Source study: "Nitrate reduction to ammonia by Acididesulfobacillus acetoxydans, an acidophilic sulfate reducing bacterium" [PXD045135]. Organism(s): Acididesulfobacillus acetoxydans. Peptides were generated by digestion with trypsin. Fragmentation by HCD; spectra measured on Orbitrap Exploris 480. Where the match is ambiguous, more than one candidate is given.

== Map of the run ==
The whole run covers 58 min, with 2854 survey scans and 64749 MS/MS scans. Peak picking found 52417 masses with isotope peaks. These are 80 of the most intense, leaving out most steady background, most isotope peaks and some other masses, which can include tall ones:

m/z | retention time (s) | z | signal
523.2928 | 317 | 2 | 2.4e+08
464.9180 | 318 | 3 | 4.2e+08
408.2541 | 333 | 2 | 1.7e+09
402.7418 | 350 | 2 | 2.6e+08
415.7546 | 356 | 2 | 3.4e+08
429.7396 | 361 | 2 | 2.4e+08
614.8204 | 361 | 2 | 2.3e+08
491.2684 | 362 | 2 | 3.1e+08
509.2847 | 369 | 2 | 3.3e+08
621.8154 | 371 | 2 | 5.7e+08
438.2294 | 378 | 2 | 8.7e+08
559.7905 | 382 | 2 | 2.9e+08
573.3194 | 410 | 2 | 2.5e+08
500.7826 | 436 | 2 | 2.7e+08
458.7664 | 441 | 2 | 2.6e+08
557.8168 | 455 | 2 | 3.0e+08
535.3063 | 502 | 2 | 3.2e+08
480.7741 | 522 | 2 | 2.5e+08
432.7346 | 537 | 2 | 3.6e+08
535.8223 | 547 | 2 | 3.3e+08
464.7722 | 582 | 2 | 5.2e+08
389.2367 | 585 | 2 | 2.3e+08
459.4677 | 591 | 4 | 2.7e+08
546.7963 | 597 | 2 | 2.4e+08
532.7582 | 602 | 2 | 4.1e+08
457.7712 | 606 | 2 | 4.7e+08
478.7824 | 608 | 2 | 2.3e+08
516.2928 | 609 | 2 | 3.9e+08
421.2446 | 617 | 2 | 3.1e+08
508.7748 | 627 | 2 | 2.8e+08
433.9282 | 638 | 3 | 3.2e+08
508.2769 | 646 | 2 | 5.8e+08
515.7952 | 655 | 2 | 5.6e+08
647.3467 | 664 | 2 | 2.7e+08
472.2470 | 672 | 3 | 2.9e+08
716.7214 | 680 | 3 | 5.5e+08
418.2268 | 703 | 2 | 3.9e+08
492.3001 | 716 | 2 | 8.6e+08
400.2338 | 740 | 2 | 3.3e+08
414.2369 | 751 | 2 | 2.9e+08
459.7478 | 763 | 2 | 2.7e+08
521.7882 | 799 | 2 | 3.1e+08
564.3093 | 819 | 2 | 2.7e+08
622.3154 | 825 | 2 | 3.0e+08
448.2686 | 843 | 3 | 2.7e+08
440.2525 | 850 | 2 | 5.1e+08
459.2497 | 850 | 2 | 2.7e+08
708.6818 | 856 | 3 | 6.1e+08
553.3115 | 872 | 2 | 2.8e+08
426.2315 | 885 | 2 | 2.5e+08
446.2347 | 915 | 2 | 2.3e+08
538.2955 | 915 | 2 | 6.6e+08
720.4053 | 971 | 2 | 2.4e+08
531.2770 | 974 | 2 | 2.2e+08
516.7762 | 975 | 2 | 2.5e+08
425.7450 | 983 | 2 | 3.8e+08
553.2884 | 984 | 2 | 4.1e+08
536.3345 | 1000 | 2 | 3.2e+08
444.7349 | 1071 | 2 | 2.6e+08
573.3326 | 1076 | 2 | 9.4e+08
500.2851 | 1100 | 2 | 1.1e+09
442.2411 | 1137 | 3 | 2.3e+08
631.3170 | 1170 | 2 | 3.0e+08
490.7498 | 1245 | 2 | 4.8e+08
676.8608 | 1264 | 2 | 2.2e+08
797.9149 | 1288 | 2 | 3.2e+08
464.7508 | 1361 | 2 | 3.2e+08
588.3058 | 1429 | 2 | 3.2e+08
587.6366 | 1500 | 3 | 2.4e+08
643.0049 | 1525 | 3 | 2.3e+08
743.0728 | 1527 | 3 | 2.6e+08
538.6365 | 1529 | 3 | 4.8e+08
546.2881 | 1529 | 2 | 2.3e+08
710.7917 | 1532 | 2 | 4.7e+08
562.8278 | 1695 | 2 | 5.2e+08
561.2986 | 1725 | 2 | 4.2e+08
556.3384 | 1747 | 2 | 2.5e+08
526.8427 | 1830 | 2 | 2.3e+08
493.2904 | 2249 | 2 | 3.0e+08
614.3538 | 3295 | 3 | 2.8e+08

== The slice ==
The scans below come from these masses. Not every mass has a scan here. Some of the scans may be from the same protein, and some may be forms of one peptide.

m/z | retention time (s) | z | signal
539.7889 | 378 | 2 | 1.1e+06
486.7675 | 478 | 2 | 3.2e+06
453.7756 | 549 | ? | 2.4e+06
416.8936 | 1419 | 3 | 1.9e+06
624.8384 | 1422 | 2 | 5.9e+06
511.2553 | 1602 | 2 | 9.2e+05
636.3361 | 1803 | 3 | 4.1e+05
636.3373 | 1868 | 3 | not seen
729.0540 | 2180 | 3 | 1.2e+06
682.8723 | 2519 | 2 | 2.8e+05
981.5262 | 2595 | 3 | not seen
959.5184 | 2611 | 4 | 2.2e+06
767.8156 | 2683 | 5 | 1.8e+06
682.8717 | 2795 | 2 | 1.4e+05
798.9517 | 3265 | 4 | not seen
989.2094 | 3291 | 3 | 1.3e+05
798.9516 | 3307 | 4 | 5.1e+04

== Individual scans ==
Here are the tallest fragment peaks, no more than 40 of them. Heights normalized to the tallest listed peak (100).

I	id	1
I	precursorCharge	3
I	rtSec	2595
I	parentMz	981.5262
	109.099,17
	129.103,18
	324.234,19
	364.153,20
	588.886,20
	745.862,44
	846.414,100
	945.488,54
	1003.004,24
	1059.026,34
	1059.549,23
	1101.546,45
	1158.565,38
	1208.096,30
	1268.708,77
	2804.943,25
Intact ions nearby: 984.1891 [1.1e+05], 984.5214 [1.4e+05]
Proposed peptide: TVGIAYETIQQDNGALPLLVPMSEVAGR
Certainty: possible, 60%
What each peak is: int AYE at 364.153; y8 at 846.414; y9 at 945.488; b10-NH3 at 1059.549; y12 at 1268.708

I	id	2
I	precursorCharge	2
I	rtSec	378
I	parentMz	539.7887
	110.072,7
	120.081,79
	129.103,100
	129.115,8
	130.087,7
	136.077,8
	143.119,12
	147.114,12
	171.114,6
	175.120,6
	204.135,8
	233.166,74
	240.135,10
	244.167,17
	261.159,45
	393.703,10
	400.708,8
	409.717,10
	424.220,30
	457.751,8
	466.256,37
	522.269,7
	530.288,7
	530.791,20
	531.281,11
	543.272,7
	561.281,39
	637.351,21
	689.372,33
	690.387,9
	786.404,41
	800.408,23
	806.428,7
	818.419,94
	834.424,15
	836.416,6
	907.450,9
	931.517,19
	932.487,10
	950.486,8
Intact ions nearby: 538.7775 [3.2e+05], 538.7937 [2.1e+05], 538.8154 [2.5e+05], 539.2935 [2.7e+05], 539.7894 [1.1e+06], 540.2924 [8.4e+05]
Proposed peptide: FLEKHYGGK
Certainty: confident, 99%
What each peak is: immonium H at 110.072; immonium F at 120.081; y1-H2O at 129.103; y1-NH3 at 130.087; immonium Y at 136.077; y1 at 147.114; y2 at 204.135; a2 at 233.166; b2 at 261.159; b6-H2O^2 at 400.708; b6^2 at 409.717; y4 at 424.220; y8^2 at 466.256; parent-H2O^2 at 530.791; parent-NH3^2 at 531.281; y5 at 561.281; b5-H2O at 637.351; y6 at 689.372; b6-H2O at 800.408; b6 at 818.419; y8 at 931.517

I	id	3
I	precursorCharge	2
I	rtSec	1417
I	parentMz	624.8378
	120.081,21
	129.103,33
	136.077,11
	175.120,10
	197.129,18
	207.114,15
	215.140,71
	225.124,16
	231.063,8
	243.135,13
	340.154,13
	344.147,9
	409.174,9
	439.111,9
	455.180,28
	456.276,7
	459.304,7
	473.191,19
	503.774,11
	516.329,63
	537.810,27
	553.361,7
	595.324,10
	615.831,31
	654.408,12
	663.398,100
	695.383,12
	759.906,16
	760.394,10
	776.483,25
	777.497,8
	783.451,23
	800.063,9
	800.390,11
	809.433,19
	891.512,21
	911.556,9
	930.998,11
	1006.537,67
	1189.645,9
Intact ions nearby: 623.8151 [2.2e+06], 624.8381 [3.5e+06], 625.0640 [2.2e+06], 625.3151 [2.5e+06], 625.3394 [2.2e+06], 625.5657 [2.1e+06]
Proposed peptide: EIDDLFGGRVK
Certainty: confident, 99%
What each peak is: immonium F at 120.081; y1-H2O at 129.103; a2 at 215.140; b2-H2O at 225.124; int DD at 231.063; b2 at 243.135; b3-H2O at 340.154; int IDD at 344.147; b4-H2O at 455.180; y4 at 459.304; b4 at 473.191; y9^2 at 503.774; y5 at 516.329; parent-H2O^2 at 615.831; y6 at 663.398; y7 at 776.483; y8 at 891.512; y9 at 1006.537

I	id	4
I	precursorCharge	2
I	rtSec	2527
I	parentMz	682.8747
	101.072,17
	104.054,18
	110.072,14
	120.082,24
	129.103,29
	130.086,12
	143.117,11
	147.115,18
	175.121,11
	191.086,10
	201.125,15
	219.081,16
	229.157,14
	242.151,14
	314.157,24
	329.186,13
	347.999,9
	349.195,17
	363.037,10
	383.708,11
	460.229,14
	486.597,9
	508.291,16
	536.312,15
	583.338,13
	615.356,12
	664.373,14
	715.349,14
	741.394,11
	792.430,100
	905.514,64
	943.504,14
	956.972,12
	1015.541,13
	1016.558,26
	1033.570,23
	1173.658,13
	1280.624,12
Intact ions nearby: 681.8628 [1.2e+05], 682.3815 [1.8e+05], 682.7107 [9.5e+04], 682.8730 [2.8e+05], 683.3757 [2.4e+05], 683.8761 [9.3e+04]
Proposed peptide: MSIQIGAQFLEK
Certainty: probable, 90%
What each peak is: immonium Q at 101.072; immonium M at 104.054; immonium F at 120.082; y1-H2O at 129.103; y1-NH3 at 130.086; y1 at 147.115; a2 at 191.086; int SI at 201.125; b2 at 219.081; int IQ at 242.151; b3-H2O at 314.157; int SIQ at 329.186; b4 at 460.229; y9-H2O^2 at 508.291; y4 at 536.312; y5 at 664.373; y7 at 792.430; y8 at 905.514; y9-NH3 at 1016.558; y9 at 1033.570

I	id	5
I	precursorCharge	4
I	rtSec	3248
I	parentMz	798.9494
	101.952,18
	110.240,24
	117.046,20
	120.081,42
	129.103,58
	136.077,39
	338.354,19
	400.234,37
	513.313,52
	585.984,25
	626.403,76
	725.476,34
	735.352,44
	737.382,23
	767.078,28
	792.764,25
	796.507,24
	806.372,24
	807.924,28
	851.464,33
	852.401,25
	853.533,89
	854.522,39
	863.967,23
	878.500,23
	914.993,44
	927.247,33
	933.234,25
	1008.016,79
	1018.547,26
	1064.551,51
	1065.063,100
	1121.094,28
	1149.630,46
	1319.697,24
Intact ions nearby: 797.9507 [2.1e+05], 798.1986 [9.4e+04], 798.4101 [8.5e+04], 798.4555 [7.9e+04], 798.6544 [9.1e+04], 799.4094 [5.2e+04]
Proposed peptide: VKTLMSNAYNLAHSVAQADLLVGAVLIPGAR
Certainty: probable, 90%
What each peak is: immonium Y at 136.077; y4 at 400.234; y5 at 513.313; y6 at 626.403; y7 at 725.476; y8 at 796.507; y9 at 853.533; b17^2 at 914.993; b19^2 at 1008.016; b20^2 at 1064.551; b21^2 at 1121.094

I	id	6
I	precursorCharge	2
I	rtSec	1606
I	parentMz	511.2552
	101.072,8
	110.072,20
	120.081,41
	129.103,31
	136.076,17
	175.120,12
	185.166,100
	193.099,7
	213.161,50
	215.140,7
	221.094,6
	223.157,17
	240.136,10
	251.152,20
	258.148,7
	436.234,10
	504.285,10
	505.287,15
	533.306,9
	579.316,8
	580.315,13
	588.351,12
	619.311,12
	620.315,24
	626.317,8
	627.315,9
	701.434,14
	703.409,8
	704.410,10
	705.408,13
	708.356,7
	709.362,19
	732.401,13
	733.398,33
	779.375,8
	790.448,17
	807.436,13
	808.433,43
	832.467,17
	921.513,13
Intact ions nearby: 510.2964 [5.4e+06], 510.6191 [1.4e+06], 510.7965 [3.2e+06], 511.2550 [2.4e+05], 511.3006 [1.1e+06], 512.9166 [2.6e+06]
Proposed peptide: EIDDLFGGR
Certainty: probable, 90%
What each peak is: immonium F at 120.081; y1 at 175.120; a2 at 215.140; y4 at 436.234; y7 at 779.375

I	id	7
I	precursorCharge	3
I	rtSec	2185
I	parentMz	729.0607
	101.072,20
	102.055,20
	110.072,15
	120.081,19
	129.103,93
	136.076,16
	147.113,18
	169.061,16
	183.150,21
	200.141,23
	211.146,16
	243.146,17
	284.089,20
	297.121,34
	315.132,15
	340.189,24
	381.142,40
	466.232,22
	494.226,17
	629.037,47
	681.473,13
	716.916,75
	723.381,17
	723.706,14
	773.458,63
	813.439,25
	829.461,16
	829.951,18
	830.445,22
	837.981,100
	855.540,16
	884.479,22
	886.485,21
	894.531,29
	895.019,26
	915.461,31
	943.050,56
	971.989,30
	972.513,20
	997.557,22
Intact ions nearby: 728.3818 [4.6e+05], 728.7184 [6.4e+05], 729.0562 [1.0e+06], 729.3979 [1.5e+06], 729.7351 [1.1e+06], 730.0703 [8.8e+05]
Proposed peptide: EGQVLFTYLHLAPEPELTK
Certainty: probable, 90%
What each peak is: immonium Q at 101.072; a1 at 102.055; immonium H at 110.072; immonium F at 120.081; y1-H2O at 129.103; immonium Y at 136.076; y1 at 147.113; b2-H2O at 169.061; b3-H2O at 297.121; b3 at 315.132; int PEL at 340.189; parent-NH3^3 at 723.381; y7 at 813.439; y14^2 at 829.951; y14^2 13C at 830.445; y8 at 884.479; y15^2 at 886.485; y9 at 997.557

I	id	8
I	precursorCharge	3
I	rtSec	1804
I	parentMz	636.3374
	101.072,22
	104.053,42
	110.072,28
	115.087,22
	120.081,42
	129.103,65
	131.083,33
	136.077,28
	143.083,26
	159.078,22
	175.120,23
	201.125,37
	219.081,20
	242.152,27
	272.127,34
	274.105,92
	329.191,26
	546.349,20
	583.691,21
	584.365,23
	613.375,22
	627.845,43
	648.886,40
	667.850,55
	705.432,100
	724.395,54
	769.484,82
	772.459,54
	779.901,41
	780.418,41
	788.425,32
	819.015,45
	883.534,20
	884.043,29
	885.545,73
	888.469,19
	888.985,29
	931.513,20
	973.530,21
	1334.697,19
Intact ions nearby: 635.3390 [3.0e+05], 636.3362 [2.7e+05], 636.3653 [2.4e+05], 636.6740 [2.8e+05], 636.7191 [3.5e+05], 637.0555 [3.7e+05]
Proposed peptide: MSIQIGAQFLEKHYGGK
Certainty: probable, 90%
What each peak is: immonium Q at 101.072; immonium M at 104.053; immonium H at 110.072; immonium F at 120.081; y1-H2O at 129.103; y3^2 at 131.083; immonium Y at 136.077; b2 at 219.081; int IGA at 242.152; y12^2 at 667.850; y13^2 at 724.395; y14^2 at 788.425; y8 at 931.513; y12 at 1334.697

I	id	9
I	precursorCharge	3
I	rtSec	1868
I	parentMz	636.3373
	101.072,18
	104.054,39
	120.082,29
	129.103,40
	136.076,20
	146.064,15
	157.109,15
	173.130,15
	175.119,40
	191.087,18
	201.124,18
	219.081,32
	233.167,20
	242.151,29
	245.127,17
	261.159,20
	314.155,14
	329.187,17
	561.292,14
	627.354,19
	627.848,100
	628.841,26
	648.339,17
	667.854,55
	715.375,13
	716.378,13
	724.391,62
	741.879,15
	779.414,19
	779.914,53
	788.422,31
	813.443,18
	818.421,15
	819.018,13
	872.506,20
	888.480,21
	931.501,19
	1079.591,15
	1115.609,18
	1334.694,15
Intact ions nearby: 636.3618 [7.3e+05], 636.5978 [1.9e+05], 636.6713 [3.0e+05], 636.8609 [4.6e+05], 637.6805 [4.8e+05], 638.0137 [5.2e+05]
Same precursor as scan 8. Recurring here: that scan's b2, y8, y12, y12^2, y13^2 and y14^2.
Proposed peptide: MSIQIGAQFLEKHYGGK
Certainty: confident, 99%
What each peak is: immonium Q at 101.072; immonium M at 104.054; immonium F at 120.082; y1-H2O at 129.103; immonium Y at 136.076; int SI-CO at 173.130; a2 at 191.087; int SI at 201.124; b2 at 219.081; int IQ at 242.151; y3 at 261.159; b3-H2O at 314.155; y12^2 at 667.854; y13^2 at 724.391; y14-H2O^2 at 779.414; y14-NH3^2 at 779.914; y14^2 at 788.422; y7 at 818.421; y16^2 at 888.480; y8 at 931.501; y12 at 1334.694

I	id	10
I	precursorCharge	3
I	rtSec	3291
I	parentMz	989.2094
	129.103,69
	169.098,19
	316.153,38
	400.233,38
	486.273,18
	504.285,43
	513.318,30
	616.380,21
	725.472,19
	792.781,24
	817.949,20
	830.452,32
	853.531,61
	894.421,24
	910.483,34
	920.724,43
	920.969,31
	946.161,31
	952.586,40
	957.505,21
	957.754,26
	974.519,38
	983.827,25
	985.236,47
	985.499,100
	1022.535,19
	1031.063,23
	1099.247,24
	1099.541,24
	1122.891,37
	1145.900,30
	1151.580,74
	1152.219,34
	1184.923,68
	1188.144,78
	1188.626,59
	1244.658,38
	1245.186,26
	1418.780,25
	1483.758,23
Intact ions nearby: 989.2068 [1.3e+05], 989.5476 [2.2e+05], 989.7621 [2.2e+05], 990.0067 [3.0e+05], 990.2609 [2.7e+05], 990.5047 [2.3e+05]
Compared with scan 5, this peptide measures about 227.16 Da lighter. Recurring here: scan 5's y4, y5, y7 and y9. Shifted by that mass, divided by the ion's charge: that scan's b19^2 to 894.421 (b17^2 here).
Proposed peptide: TLMSNAYNLAHSVAQADLLVGAVLIPGAR
Certainty: possible, 60%
What each peak is: y4 at 400.233; y5 at 513.318; y7 at 725.472; y9 at 853.531; b17^2 at 894.421

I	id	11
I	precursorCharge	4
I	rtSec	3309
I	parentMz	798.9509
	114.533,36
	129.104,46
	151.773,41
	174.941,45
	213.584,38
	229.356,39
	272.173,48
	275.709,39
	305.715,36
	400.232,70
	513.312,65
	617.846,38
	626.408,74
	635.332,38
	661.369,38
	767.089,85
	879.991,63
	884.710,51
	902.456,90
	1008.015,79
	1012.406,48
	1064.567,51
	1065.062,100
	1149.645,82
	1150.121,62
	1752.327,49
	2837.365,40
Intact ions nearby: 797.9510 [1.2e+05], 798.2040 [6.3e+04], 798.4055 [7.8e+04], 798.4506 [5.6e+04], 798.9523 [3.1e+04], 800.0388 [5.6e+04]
Same precursor as scan 5. Recurring here: that scan's b19^2, b20^2, y4, y5 and y6.
Proposed peptide: VKTLMSNAYNLAHSVAQADLLVGAVLIPGAR
Certainty: possible, 60%
What each peak is: y4 at 400.232; y5 at 513.312; y6 at 626.408; b19^2 at 1008.015; b20^2 at 1064.567; b20^2 13C at 1065.062

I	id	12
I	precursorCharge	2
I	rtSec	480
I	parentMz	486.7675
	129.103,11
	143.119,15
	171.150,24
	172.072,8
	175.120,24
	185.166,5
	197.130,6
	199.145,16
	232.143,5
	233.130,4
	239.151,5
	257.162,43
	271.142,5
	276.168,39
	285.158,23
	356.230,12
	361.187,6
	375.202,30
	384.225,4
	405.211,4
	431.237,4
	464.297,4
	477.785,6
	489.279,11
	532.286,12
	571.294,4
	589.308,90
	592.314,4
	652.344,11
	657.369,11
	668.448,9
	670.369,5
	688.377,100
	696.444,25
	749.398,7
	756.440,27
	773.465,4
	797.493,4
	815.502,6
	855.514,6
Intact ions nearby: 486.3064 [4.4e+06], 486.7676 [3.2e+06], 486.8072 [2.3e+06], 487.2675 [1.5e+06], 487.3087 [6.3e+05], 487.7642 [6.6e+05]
Proposed peptide: GGGIVGTNAAR
Certainty: confident, 99%
What each peak is: b3 at 172.072; y1 at 175.120; a4 at 257.162; b4 at 285.158; a5 at 356.230; b5 at 384.225; y4 at 431.237; y5 at 532.286; y6-H2O at 571.294; y6 at 589.308; y7-H2O at 670.369; y7 at 688.377

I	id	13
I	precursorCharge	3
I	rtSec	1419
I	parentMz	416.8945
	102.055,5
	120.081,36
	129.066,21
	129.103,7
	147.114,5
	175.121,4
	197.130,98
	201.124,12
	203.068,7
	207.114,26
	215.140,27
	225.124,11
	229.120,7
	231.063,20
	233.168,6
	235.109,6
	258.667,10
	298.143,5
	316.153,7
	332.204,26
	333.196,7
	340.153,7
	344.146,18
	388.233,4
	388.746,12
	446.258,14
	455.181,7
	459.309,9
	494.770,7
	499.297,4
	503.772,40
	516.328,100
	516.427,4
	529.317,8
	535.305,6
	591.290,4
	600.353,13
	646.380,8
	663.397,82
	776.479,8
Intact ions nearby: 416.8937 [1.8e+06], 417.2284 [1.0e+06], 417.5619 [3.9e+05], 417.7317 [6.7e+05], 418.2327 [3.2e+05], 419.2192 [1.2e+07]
Same neutral mass as scan 3, in a different charge state and at about the same time. The peaks in common include that scan's y4, y5, y6, y7 and y9^2.
Proposed peptide: EIDDLFGGRVK
Certainty: confident, 99%
What each peak is: a1 at 102.055; immonium F at 120.081; y1-H2O at 129.103; y1 at 147.114; int ID-CO at 201.124; int DD-CO at 203.068; a2 at 215.140; b2-H2O at 225.124; int ID at 229.120; int DD at 231.063; y5^2 at 258.667; y6^2 at 332.204; b3-H2O at 340.153; int IDD at 344.146; y7^2 at 388.746; y8^2 at 446.258; b4-H2O at 455.181; y4 at 459.309; y9-H2O^2 at 494.770; y5-NH3 at 499.297; y9^2 at 503.772; y5 at 516.328; y6-NH3 at 646.380; y6 at 663.397; y7 at 776.479

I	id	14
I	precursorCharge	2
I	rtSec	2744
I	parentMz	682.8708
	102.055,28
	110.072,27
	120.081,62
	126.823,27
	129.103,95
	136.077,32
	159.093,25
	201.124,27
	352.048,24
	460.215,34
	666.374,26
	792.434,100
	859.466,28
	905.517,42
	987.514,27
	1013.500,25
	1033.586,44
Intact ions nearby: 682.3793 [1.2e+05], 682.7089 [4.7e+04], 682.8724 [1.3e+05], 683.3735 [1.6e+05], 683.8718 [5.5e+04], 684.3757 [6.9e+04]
Same precursor as scan 4, but 4 min later. Shared peaks include scan 4's y7, y8 and y9.
Proposed peptide: MSIQIGAQFLEK
Certainty: probable, 90%
What each peak is: immonium E at 102.055; immonium F at 120.081; y1-H2O at 129.103; int SI at 201.124; b4 at 460.215; y7 at 792.434; y8 at 905.517; y9 at 1033.586

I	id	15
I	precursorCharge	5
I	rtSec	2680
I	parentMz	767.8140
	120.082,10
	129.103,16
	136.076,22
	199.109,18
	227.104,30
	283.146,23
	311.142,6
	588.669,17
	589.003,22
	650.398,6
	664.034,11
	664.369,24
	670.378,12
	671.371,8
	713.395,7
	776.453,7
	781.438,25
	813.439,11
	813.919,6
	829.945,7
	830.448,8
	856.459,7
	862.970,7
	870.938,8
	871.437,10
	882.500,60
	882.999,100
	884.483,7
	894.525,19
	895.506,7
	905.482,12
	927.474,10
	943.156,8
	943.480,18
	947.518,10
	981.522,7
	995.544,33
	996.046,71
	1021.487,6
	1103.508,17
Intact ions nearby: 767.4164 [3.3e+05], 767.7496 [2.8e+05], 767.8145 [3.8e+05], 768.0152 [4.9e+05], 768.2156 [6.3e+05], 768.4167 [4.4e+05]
Against scan 7, the neutral mass is about 1649.87 Da heavier. Recurring here: that scan's y7, y8 and y14^2.
Proposed peptide: VKEPLPQEYQYFKEGQVLFTYLHLAPEPELTK
Certainty: possible, 60%
What each peak is: immonium F at 120.082; y1-H2O at 129.103; immonium Y at 136.076; y7 at 813.439; y14^2 at 829.945; y14^2 13C at 830.448; y8 at 884.483

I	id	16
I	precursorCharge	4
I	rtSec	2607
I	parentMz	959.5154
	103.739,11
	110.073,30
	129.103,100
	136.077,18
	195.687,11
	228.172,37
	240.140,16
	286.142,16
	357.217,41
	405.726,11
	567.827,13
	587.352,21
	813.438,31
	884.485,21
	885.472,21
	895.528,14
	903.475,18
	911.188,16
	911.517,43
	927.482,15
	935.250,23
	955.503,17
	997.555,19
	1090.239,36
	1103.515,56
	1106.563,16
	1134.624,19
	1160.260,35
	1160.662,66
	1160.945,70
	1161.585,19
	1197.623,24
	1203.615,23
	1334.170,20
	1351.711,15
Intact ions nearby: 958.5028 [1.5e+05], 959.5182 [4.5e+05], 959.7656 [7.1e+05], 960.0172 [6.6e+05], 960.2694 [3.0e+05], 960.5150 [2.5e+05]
Compared with scan 7, the neutral mass is about 1649.87 Da heavier. Shared peaks include that scan's y7, y8 and y9.
Proposed peptide: VKEPLPQEYQYFKEGQVLFTYLHLAPEPELTK
Certainty: possible, 60%
What each peak is: immonium H at 110.073; y1-H2O at 129.103; immonium Y at 136.077; b2 at 228.172; b3 at 357.217; y10^2 at 567.827; y5 at 587.352; y7 at 813.438; y8 at 884.485; y9 at 997.555; y27^3 at 1090.239; y10 at 1134.624; y29^3 at 1160.260

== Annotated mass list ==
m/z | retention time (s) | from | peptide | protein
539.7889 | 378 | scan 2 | FLEKHYGGK | Alanine dehydrogenase (A0A8S0WGR0)
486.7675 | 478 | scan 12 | GGGIVGTNAAR | Alanine dehydrogenase (A0A8S0WGR0)
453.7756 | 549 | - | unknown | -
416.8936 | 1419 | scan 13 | EIDDLFGGRVK | Alanine dehydrogenase (A0A8S0WGR0)
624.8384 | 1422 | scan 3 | EIDDLFGGRVK | Alanine dehydrogenase (A0A8S0WGR0)
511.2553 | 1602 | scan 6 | EIDDLFGGR | Alanine dehydrogenase (A0A8S0WGR0)
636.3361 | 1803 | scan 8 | MSIQIGAQFLEKHYGGK | Alanine dehydrogenase (A0A8S0WGR0)
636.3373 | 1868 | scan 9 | MSIQIGAQFLEKHYGGK | Alanine dehydrogenase (A0A8S0WGR0)
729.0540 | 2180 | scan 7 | EGQVLFTYLHLAPEPELTK | Alanine dehydrogenase (A0A8S0WGR0)
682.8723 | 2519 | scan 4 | MSIQIGAQFLEK | Alanine dehydrogenase (A0A8S0WGR0)
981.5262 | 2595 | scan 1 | TVGIAYETIQQDNGALPLLVPMSEVAGR (uncertain) | Alanine dehydrogenase (A0A8S0WGR0), if the peptide is right
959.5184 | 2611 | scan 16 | VKEPLPQEYQYFKEGQVLFTYLHLAPEPELTK (uncertain) | Alanine dehydrogenase (A0A8S0WGR0), if the peptide is right
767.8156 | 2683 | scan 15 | VKEPLPQEYQYFKEGQVLFTYLHLAPEPELTK (uncertain) | Alanine dehydrogenase (A0A8S0WGR0), if the peptide is right
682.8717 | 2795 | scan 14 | MSIQIGAQFLEK | Alanine dehydrogenase (A0A8S0WGR0)
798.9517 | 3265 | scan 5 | VKTLMSNAYNLAHSVAQADLLVGAVLIPGAR | Alanine dehydrogenase (A0A8S0WGR0)
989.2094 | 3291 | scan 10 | TLMSNAYNLAHSVAQADLLVGAVLIPGAR (uncertain) | Alanine dehydrogenase (A0A8S0WGR0), if the peptide is right
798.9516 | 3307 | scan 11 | VKTLMSNAYNLAHSVAQADLLVGAVLIPGAR (uncertain) | Alanine dehydrogenase (A0A8S0WGR0), if the peptide is right

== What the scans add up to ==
- Scans 2, 3, 4, 5, 6, 7, 8, 9, 12, 13 and 14: 8 peptides of Alanine dehydrogenase (DEACI_2540, A0A8S0WGR0). These scans cover residues 86-104, 139-155, 174-184 and 205-244 of its 371 residues. Scans 1, 10, 11, 15 and 16 may belong here too.